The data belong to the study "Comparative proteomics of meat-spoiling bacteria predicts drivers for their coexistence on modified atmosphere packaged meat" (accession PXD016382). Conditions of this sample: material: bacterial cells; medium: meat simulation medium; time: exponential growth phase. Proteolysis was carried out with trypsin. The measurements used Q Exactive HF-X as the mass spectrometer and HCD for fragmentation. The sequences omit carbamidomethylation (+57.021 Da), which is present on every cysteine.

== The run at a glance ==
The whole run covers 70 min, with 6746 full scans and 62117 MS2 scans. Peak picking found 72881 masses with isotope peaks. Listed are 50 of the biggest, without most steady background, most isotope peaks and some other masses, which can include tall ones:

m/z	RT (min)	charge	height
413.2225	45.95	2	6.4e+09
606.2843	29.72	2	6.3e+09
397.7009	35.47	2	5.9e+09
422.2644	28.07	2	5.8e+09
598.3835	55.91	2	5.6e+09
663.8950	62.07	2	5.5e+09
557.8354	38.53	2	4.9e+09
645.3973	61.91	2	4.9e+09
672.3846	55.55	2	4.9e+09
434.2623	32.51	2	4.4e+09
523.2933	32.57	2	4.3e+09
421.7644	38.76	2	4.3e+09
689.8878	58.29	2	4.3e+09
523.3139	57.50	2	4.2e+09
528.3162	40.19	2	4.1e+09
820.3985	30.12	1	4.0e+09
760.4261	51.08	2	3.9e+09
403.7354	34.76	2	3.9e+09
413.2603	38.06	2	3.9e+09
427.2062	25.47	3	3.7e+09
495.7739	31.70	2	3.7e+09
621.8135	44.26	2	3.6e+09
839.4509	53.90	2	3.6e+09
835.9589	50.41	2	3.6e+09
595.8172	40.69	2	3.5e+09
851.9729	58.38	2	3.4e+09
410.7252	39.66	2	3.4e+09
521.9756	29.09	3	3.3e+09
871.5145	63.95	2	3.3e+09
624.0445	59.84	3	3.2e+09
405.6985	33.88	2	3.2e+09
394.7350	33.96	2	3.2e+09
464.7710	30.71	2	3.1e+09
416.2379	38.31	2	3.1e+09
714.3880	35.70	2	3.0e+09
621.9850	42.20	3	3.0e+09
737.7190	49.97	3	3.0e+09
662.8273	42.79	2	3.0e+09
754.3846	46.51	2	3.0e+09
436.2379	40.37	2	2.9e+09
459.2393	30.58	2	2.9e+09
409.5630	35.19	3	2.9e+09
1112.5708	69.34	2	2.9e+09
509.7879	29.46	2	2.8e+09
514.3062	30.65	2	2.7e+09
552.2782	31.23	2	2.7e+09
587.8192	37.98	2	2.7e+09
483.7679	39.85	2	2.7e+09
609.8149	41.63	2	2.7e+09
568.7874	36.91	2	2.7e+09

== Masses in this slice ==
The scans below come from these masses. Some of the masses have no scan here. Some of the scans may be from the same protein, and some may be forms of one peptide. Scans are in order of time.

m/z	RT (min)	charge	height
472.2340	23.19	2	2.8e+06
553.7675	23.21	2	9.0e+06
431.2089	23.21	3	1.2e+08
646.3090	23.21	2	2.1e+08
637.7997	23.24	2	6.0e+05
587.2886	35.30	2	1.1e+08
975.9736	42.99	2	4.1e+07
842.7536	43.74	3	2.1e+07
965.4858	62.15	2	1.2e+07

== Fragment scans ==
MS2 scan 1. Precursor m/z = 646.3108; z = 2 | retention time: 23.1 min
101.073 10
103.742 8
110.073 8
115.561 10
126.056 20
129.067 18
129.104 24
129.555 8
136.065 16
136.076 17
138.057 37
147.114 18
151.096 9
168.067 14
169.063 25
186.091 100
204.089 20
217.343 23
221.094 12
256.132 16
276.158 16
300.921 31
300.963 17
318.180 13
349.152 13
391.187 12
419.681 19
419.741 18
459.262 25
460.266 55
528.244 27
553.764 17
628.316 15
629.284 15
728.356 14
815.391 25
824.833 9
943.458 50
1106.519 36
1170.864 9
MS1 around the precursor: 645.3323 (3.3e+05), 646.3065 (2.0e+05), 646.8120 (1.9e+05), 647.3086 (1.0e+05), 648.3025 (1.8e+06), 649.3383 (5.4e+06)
Shortlist:
1. GQYGASTVHDEK [confident]
From: Glucose-6-phosphate 1-dehydrogenase (zwf, A0A2R8A1H6)
Labelled peaks:
101.073 10 immonium Q
103.742 8 ?
110.073 8 immonium H
115.561 10 ?
126.056 20 ?
129.067 18 internal GA
129.104 24 y1-18
129.555 8 ?
136.065 16 ?
136.076 17 immonium Y
138.057 37 ?
147.114 18 y1
151.096 9 ?
168.067 14 ?
169.063 25 b2-17
186.091 100 b2
204.089 20 ?
217.343 23 ?
221.094 12 internal YG
256.132 16 ?
276.158 16 y2
300.921 31 ?
300.963 17 ?
318.180 13 ?
349.152 13 b3
391.187 12 y3
419.681 19 ?
419.741 18 ?
459.262 25 ?
460.266 55 ?
528.244 27 y4
553.764 17 y10(2+)
628.316 15 ?
629.284 15 ?
728.356 14 y6
815.391 25 y7
824.833 9 ?
943.458 50 y9
1106.519 36 y10
1170.864 9 ?

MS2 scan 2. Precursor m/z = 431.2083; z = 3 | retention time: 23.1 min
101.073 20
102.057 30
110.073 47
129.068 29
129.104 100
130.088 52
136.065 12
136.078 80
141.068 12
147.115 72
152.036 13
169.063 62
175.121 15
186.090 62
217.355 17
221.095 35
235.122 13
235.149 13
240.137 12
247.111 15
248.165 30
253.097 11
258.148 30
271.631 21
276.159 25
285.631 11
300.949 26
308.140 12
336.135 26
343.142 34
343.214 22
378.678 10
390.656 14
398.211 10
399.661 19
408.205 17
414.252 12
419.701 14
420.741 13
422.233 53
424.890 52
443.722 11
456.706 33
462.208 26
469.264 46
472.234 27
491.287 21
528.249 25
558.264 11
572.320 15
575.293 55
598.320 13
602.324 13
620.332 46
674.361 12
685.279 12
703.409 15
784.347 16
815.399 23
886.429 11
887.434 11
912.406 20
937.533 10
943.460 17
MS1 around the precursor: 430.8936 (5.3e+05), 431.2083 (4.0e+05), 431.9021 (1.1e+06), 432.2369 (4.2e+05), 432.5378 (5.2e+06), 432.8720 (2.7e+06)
The same neutral mass as scan 1, at another charge and at about the same time. Recurring here: that scan's b2, y1, y2, y4, y7 and y9.
Shortlist:
1. GQYGASTVHDEK [confident]
From: Glucose-6-phosphate 1-dehydrogenase (zwf, A0A2R8A1H6)
Labelled peaks:
101.073 20 immonium Q
102.057 30 immonium E
110.073 47 immonium H
129.068 29 ?
129.104 100 y1-18
130.088 52 y1-17
136.065 12 ?
136.078 80 immonium Y
141.068 12 ?
147.115 72 y1
152.036 13 ?
169.063 62 b2-17
175.121 15 ?
186.090 62 b2
217.355 17 ?
221.095 35 ?
235.122 13 ?
235.149 13 ?
240.137 12 ?
247.111 15 ?
248.165 30 ?
253.097 11 ?
258.148 30 y2-18
271.631 21 ?
276.159 25 y2
285.631 11 ?
300.949 26 ?
308.140 12 ?
336.135 26 ?
343.142 34 ?
343.214 22 ?
378.678 10 ?
390.656 14 ?
398.211 10 ?
399.661 19 ?
408.205 17 y7(2+)
414.252 12 ?
419.701 14 ?
420.741 13 ?
422.233 53 ?
424.890 52 ?
443.722 11 y8(2+)
456.706 33 ?
462.208 26 ?
469.264 46 ?
472.234 27 y9(2+)
491.287 21 ?
528.249 25 y4
558.264 11 ?
572.320 15 ?
575.293 55 ?
598.320 13 ?
602.324 13 ?
620.332 46 ?
674.361 12 ?
685.279 12 ?
703.409 15 ?
784.347 16 ?
815.399 23 y7
886.429 11 ?
887.434 11 ?
912.406 20 ?
937.533 10 ?
943.460 17 y9
Probably co-isolated: KM(+15.99)DALVESEKK (3+, m/z 431.90): 462.208 [b4]; 491.287 [y4]; 575.293 [b5]; 620.332 [y5]; 674.361 [b6]

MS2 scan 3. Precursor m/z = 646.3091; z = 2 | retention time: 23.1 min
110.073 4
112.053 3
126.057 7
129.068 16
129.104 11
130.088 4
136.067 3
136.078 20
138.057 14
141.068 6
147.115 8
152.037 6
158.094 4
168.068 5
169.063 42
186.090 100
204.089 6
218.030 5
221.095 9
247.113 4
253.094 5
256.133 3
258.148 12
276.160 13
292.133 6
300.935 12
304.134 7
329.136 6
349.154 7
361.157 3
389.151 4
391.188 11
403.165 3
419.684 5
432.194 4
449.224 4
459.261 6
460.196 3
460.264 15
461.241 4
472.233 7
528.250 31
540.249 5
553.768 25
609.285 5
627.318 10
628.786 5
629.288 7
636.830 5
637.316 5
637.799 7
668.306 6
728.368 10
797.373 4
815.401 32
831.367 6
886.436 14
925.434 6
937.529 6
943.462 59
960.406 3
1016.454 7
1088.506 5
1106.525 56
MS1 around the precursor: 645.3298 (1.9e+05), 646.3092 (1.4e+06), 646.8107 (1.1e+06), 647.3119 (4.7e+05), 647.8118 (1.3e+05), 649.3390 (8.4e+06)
Same neutral mass as scan 2, in a different charge state and at about the same time. The peaks in common include scan 2's b2, y1, y2, y4, y7, y9 and y9(2+).
Shortlist:
1. GQYGASTVHDEK [confident]
From: Glucose-6-phosphate 1-dehydrogenase (zwf, A0A2R8A1H6)
Labelled peaks:
110.073 4 immonium H
112.053 3 ?
126.057 7 ?
129.068 16 internal GA
129.104 11 y1-18
130.088 4 y1-17
136.067 3 ?
136.078 20 immonium Y
138.057 14 ?
141.068 6 ?
147.115 8 y1
152.037 6 ?
158.094 4 a2
168.068 5 ?
169.063 42 b2-17
186.090 100 b2
204.089 6 ?
218.030 5 ?
221.095 9 internal YG
247.113 4 ?
253.094 5 internal HD
256.133 3 ?
258.148 12 y2-18
276.160 13 y2
292.133 6 internal QY
300.935 12 ?
304.134 7 ?
329.136 6 ?
349.154 7 b3
361.157 3 ?
389.151 4 b4-17
391.188 11 y3
403.165 3 ?
419.684 5 ?
432.194 4 ?
449.224 4 ?
459.261 6 ?
460.196 3 ?
460.264 15 ?
461.241 4 ?
472.233 7 y9(2+)
528.250 31 y4
540.249 5 ?
553.768 25 y10(2+)
609.285 5 y11-17(2+)
627.318 10 y5
628.786 5 ?
629.288 7 ?
636.830 5 ?
637.316 5 ?
637.799 7 precursor-17(2+)
668.306 6 ?
728.368 10 y6
797.373 4 ?
815.401 32 y7
831.367 6 ?
886.436 14 y8
925.434 6 ?
937.529 6 ?
943.462 59 y9
960.406 3 ?
1016.454 7 b10
1088.506 5 y10-18
1106.525 56 y10

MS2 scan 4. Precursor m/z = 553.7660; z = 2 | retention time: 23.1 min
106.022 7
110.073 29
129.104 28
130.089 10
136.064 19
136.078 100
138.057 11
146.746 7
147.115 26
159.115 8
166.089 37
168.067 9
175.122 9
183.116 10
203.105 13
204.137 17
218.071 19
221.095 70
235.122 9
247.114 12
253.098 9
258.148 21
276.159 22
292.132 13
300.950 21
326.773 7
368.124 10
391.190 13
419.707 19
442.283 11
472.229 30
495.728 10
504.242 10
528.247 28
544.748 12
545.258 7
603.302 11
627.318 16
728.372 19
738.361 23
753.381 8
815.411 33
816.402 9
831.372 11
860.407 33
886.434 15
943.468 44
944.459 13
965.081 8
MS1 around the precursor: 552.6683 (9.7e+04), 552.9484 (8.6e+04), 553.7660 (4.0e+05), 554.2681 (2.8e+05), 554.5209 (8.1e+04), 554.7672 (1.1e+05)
Relative to scan 2, this peptide measures about 185.09 Da lighter. The two peak together, so the shorter may have broken off the longer in the ion source. Recurring here: scan 2's y1, y2, y4, y9 and y9(2+).
Shortlist:
1. YGASTVHDEK [confident]
From: Glucose-6-phosphate 1-dehydrogenase (zwf, A0A2R8A1H6)
Labelled peaks:
106.022 7 ?
110.073 29 immonium H
129.104 28 y1-18
130.089 10 y1-17
136.064 19 ?
136.078 100 immonium Y
138.057 11 ?
146.746 7 ?
147.115 26 y1
159.115 8 ?
166.089 37 ?
168.067 9 ?
175.122 9 ?
183.116 10 ?
203.105 13 ?
204.137 17 ?
218.071 19 ?
221.095 70 b2
235.122 9 ?
247.114 12 ?
253.098 9 internal HD
258.148 21 y2-18
276.159 22 y2
292.132 13 b3
300.950 21 ?
326.773 7 ?
368.124 10 ?
391.190 13 y3
419.707 19 ?
442.283 11 ?
472.229 30 y9(2+)
495.728 10 ?
504.242 10 ?
528.247 28 y4
544.748 12 ?
545.258 7 precursor-17(2+)
603.302 11 ?
627.318 16 y5
728.372 19 y6
738.361 23 ?
753.381 8 ?
815.411 33 ?
816.402 9 ?
831.372 11 b8
860.407 33 ?
886.434 15 y8
943.468 44 y9
944.459 13 ?
965.081 8 ?

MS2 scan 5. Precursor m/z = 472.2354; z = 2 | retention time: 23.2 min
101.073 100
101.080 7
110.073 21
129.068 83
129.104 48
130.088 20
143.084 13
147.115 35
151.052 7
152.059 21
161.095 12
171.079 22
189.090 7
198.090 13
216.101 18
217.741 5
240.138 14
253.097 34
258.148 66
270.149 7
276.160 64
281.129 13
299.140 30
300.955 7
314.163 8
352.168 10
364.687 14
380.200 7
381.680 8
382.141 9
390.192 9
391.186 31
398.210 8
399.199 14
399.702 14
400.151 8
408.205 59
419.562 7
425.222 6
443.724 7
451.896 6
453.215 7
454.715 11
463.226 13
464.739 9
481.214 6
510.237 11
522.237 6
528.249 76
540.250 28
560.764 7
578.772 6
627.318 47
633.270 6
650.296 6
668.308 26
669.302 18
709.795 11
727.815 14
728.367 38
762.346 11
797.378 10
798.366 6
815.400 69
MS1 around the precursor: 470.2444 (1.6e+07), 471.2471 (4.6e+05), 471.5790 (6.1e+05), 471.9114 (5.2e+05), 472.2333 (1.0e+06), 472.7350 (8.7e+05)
Relative to scan 4, the neutral mass is about 163.06 Da lighter. The two peak together, so the shorter may have broken off the longer in the ion source. The peaks in common include scan 4's y1, y2, y3, y4, y5 and y6. Shifted by that mass: scan 4's b3 to 129.068 (b2 here), b8 to 668.308 (b7 here).
Shortlist:
1. GASTVHDEK [confident]
From: Glucose-6-phosphate 1-dehydrogenase (zwf, A0A2R8A1H6)
Labelled peaks:
101.073 100 a2
101.080 7 ?
110.073 21 immonium H
129.068 83 b2
129.104 48 y1-18
130.088 20 y1-17
143.084 13 ?
147.115 35 y1
151.052 7 ?
152.059 21 ?
161.095 12 internal ST-28
171.079 22 internal ST-18
189.090 7 internal ST
198.090 13 b3-18
216.101 18 b3
217.741 5 ?
240.138 14 ?
253.097 34 internal HD
258.148 66 y2-18
270.149 7 ?
276.160 64 y2
281.129 13 ?
299.140 30 b4-18
300.955 7 ?
314.163 8 y5(2+)
352.168 10 internal VHD
364.687 14 y6(2+)
380.200 7 ?
381.680 8 ?
382.141 9 internal HDE
390.192 9 ?
391.186 31 y3
398.210 8 b5-18
399.199 14 y7-18(2+)
399.702 14 y7-18(2+) 13C
400.151 8 ?
408.205 59 y7(2+)
419.562 7 ?
425.222 6 internal STVH
443.724 7 y8(2+)
451.896 6 ?
453.215 7 internal TVHD
454.715 11 ?
463.226 13 precursor-18(2+)
464.739 9 ?
481.214 6 internal VHDE
510.237 11 y4-18
522.237 6 ?
528.249 76 y4
540.250 28 ?
560.764 7 ?
578.772 6 ?
627.318 47 y5
633.270 6 ?
650.296 6 b7-18
668.308 26 b7
669.302 18 ?
709.795 11 ?
727.815 14 ?
728.367 38 y6
762.346 11 ?
797.378 10 ?
798.366 6 y7-17
815.400 69 y7

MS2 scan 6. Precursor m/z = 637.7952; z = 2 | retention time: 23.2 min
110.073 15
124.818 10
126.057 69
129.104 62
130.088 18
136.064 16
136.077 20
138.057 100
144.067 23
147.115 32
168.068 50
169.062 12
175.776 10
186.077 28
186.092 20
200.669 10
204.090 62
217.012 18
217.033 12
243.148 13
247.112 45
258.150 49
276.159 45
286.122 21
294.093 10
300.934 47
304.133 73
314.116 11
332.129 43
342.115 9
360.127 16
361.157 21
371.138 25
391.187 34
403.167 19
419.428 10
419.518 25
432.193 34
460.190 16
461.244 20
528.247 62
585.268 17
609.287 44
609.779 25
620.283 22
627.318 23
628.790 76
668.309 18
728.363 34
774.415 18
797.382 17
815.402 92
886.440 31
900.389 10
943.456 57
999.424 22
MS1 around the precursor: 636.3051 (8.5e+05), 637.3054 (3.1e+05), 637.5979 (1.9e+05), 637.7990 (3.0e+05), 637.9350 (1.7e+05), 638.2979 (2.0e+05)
Relative to scan 2, the neutral mass is about 17.03 Da lighter. Recurring here: that scan's y1, y2, y4, y7 and y9. Moved by the same mass: that scan's b2 to 169.062.
Shortlist:
1. GQ(-17.03)YGASTVHDEK [likely]
From: Glucose-6-phosphate 1-dehydrogenase (zwf, A0A2R8A1H6), if the peptide is right
Labelled peaks:
110.073 15 immonium H
124.818 10 ?
126.057 69 ?
129.104 62 y1-18
130.088 18 y1-17
136.064 16 ?
136.077 20 immonium Y
138.057 100 ?
144.067 23 ?
147.115 32 y1
168.068 50 ?
169.062 12 b2
175.776 10 ?
186.077 28 ?
186.092 20 ?
200.669 10 ?
204.090 62 ?
217.012 18 ?
217.033 12 ?
243.148 13 ?
247.112 45 ?
258.150 49 y2-18
276.159 45 y2
286.122 21 ?
294.093 10 ?
300.934 47 ?
304.133 73 a3
314.116 11 b3-18
332.129 43 b3
342.115 9 ?
360.127 16 ?
361.157 21 ?
371.138 25 b4-18
391.187 34 y3
403.167 19 internal Q(-17.03)YGA
419.428 10 ?
419.518 25 ?
432.193 34 a5
460.190 16 b5
461.244 20 ?
528.247 62 y4
585.268 17 ?
609.287 44 y11(2+)
609.779 25 ?
620.283 22 ?
627.318 23 y5
628.790 76 precursor-18(2+)
668.309 18 ?
728.363 34 y6
774.415 18 ?
797.382 17 y7-18
815.402 92 y7
886.440 31 y8
900.389 10 ?
943.456 57 y9
999.424 22 b10

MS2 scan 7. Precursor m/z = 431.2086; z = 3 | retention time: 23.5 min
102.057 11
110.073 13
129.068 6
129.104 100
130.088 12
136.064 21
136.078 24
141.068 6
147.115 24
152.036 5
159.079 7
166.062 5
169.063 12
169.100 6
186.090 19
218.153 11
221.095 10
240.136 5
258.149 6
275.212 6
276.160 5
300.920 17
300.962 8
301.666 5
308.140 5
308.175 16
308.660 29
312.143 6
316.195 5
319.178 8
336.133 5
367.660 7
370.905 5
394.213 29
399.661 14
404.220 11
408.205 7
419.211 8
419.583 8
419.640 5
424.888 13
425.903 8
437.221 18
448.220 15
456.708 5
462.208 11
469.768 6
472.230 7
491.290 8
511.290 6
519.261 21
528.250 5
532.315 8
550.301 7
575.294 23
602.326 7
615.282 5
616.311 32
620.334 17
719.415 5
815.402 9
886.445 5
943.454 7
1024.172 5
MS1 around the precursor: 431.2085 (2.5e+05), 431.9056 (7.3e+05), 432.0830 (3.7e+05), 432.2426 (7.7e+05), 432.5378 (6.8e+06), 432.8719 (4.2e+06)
The same neutral mass as scan 3, at another charge and at about the same time. Recurring here: scan 3's b2, y1, y2, y4, y7, y8, y9 and y9(2+).
Shortlist:
1. GQYGASTVHDEK [confident]
From: Glucose-6-phosphate 1-dehydrogenase (zwf, A0A2R8A1H6)
Labelled peaks:
102.057 11 immonium E
110.073 13 immonium H
129.068 6 ?
129.104 100 y1-18
130.088 12 y1-17
136.064 21 ?
136.078 24 immonium Y
141.068 6 ?
147.115 24 y1
152.036 5 ?
159.079 7 ?
166.062 5 ?
169.063 12 b2-17
169.100 6 ?
186.090 19 b2
218.153 11 ?
221.095 10 ?
240.136 5 ?
258.149 6 y2-18
275.212 6 ?
276.160 5 y2
300.920 17 ?
300.962 8 ?
301.666 5 ?
308.140 5 ?
308.175 16 ?
308.660 29 ?
312.143 6 ?
316.195 5 ?
319.178 8 ?
336.133 5 ?
367.660 7 ?
370.905 5 ?
394.213 29 ?
399.661 14 ?
404.220 11 ?
408.205 7 y7(2+)
419.211 8 ?
419.583 8 ?
419.640 5 ?
424.888 13 ?
425.903 8 ?
437.221 18 ?
448.220 15 ?
456.708 5 ?
462.208 11 ?
469.768 6 ?
472.230 7 y9(2+)
491.290 8 ?
511.290 6 ?
519.261 21 ?
528.250 5 y4
532.315 8 ?
550.301 7 ?
575.294 23 ?
602.326 7 ?
615.282 5 ?
616.311 32 ?
620.334 17 ?
719.415 5 ?
815.402 9 y7
886.445 5 y8
943.454 7 y9
1024.172 5 ?
Probably co-isolated: KM(+15.99)DALVESEKK (3+, m/z 431.90): 275.212 [y2]; 462.208 [b4]; 491.290 [y4]; 575.294 [b5]; 620.334 [y5]

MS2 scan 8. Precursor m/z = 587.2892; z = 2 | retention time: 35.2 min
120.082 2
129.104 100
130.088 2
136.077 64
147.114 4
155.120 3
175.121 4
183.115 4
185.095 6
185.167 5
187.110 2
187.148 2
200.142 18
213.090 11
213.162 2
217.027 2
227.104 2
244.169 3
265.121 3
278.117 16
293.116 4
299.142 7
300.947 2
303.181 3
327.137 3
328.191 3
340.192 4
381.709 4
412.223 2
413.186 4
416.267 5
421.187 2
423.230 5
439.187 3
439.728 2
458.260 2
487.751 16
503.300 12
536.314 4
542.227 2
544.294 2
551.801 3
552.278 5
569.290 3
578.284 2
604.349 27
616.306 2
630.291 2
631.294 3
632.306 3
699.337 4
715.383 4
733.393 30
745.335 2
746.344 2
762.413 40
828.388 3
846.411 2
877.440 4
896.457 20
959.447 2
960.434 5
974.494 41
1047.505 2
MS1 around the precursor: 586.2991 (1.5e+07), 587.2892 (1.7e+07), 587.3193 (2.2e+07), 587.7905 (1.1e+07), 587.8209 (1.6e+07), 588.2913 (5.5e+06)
Shortlist:
1. GGYYETSGALR [confident]
From: Glucose-6-phosphate 1-dehydrogenase (zwf, A0A2R8A1H6)
Labelled peaks:
120.082 2 ?
129.104 100 ?
130.088 2 ?
136.077 64 immonium Y
147.114 4 ?
155.120 3 ?
175.121 4 y1
183.115 4 ?
185.095 6 ?
185.167 5 ?
187.110 2 ?
187.148 2 ?
200.142 18 ?
213.090 11 ?
213.162 2 ?
217.027 2 ?
227.104 2 ?
244.169 3 ?
265.121 3 ?
278.117 16 b3
293.116 4 ?
299.142 7 ?
300.947 2 ?
303.181 3 ?
327.137 3 ?
328.191 3 ?
340.192 4 ?
381.709 4 ?
412.223 2 ?
413.186 4 ?
416.267 5 y4
421.187 2 ?
423.230 5 ?
439.187 3 ?
439.728 2 y8-18(2+)
458.260 2 ?
487.751 16 ?
503.300 12 y5
536.314 4 ?
542.227 2 ?
544.294 2 ?
551.801 3 ?
552.278 5 ?
569.290 3 ?
578.284 2 precursor-18(2+)
604.349 27 y6
616.306 2 ?
630.291 2 ?
631.294 3 ?
632.306 3 ?
699.337 4 ?
715.383 4 y7-18
733.393 30 y7
745.335 2 ?
746.344 2 ?
762.413 40 ?
828.388 3 ?
846.411 2 ?
877.440 4 ?
896.457 20 y8
959.447 2 ?
960.434 5 ?
974.494 41 ?
1047.505 2 ?

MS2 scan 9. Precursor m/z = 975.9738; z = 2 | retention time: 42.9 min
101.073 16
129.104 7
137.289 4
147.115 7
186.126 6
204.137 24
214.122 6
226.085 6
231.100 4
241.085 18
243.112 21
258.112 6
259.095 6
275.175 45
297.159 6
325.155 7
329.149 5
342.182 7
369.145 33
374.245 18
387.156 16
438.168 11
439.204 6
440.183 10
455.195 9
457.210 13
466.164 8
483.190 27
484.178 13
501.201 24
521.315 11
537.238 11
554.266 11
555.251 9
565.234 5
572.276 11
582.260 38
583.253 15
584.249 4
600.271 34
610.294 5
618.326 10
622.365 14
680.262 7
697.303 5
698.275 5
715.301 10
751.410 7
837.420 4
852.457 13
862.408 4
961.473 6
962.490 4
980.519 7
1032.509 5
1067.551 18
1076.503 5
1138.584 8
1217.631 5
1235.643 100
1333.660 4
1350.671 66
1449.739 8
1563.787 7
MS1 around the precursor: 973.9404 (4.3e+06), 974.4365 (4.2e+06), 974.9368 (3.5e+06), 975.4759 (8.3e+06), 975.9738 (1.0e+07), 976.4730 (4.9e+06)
Shortlist:
1. EEQNVDPASQTETFVAGK picked at isotope +1 [confident]
From: Glucose-6-phosphate 1-dehydrogenase (zwf, A0A2R8A1H6)
Labelled peaks:
101.073 16 immonium Q
129.104 7 y1-18
137.289 4 ?
147.115 7 y1
186.126 6 y2-18
204.137 24 y2
214.122 6 internal NV
226.085 6 ?
231.100 4 a2
241.085 18 b2-18
243.112 21 internal QN
258.112 6 internal EQ
259.095 6 b2
275.175 45 y3
297.159 6 ?
325.155 7 ?
329.149 5 internal NVD
342.182 7 internal QNV
369.145 33 b3-18
374.245 18 y4
387.156 16 b3
438.168 11 ?
439.204 6 ?
440.183 10 ?
455.195 9 ?
457.210 13 internal QNVD
466.164 8 ?
483.190 27 b4-18
484.178 13 b4-17
501.201 24 b4
521.315 11 y5
537.238 11 ?
554.266 11 ?
555.251 9 ?
565.234 5 ?
572.276 11 a5
582.260 38 b5-18
583.253 15 ?
584.249 4 ?
600.271 34 b5
610.294 5 ?
618.326 10 y12(2+)
622.365 14 y6
680.262 7 ?
697.303 5 ?
698.275 5 b6-17
715.301 10 b6
751.410 7 y7
837.420 4 y16-18(2+)
852.457 13 y8
862.408 4 ?
961.473 6 ?
962.490 4 ?
980.519 7 y9
1032.509 5 ?
1067.551 18 y10
1076.503 5 ?
1138.584 8 y11
1217.631 5 y12-18
1235.643 100 y12
1333.660 4 ?
1350.671 66 y13
1449.739 8 y14
1563.787 7 y15

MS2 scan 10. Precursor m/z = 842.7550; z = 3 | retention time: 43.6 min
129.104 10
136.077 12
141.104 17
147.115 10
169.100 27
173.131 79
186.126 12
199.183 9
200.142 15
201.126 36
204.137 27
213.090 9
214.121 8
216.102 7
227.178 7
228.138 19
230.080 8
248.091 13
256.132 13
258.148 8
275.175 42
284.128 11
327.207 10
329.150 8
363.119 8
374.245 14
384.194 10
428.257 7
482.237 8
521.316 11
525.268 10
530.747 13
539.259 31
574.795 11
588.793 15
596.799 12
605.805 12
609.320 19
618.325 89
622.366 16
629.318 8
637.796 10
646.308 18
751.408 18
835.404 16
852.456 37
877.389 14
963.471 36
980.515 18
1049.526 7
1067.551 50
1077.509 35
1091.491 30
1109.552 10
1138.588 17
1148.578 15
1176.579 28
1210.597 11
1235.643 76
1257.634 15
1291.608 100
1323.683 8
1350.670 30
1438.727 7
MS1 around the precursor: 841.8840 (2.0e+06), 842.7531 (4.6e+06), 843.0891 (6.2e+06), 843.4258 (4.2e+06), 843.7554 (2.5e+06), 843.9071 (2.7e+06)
Shortlist:
1. SLGYREEQNVDPASQTETFVAGK [confident]
From: Glucose-6-phosphate 1-dehydrogenase (zwf, A0A2R8A1H6)
Labelled peaks:
129.104 10 y1-18
136.077 12 immonium Y
141.104 17 internal PA-28
147.115 10 y1
169.100 27 internal PA
173.131 79 a2
186.126 12 y2-18
199.183 9 ?
200.142 15 ?
201.126 36 b2
204.137 27 y2
213.090 9 internal DP
214.121 8 internal NV
216.102 7 internal SQ
227.178 7 ?
228.138 19 internal VAG
230.080 8 ?
248.091 13 ?
256.132 13 internal PAS
258.148 8 b3
275.175 42 y3
284.128 11 internal DPA
327.207 10 ?
329.150 8 internal NVD
363.119 8 ?
374.245 14 y4
384.194 10 internal PASQ
428.257 7 ?
482.237 8 b8(2+)
521.316 11 y5
525.268 10 y10-18(2+)
530.747 13 b9-17(2+)
539.259 31 b9(2+)
574.795 11 ?
588.793 15 b10(2+)
596.799 12 ?
605.805 12 ?
609.320 19 y12-18(2+)
618.325 89 y12(2+)
622.366 16 y6
629.318 8 ?
637.796 10 b11-17(2+)
646.308 18 b11(2+)
751.408 18 y7
835.404 16 b7
852.456 37 y8
877.389 14 ?
963.471 36 b8
980.515 18 y9
1049.526 7 ?
1067.551 50 y10
1077.509 35 b9
1091.491 30 ?
1109.552 10 ?
1138.588 17 y11
1148.578 15 a10
1176.579 28 b10
1210.597 11 ?
1235.643 76 y12
1257.634 15 ?
1291.608 100 b11
1323.683 8 ?
1350.670 30 y13
1438.727 7 ?

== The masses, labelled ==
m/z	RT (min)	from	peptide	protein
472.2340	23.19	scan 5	GASTVHDEK	zwf
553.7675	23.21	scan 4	YGASTVHDEK	zwf
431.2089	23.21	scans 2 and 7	GQYGASTVHDEK	zwf
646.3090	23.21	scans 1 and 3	GQYGASTVHDEK	zwf
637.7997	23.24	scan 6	GQ(-17.03)YGASTVHDEK (uncertain)	zwf, if the peptide is right
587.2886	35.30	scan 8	GGYYETSGALR	zwf
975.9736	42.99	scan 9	EEQNVDPASQTETFVAGK picked at isotope +1	zwf
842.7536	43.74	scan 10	SLGYREEQNVDPASQTETFVAGK	zwf
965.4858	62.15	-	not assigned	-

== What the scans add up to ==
- Scans 1, 2, 3, 4, 5, 7, 8, 9 and 10: 6 peptides of Glucose-6-phosphate 1-dehydrogenase (zwf, A0A2R8A1H6). These scans cover residues 225-235 and 288-322 of its 494 residues. Scan 6 may belong here too.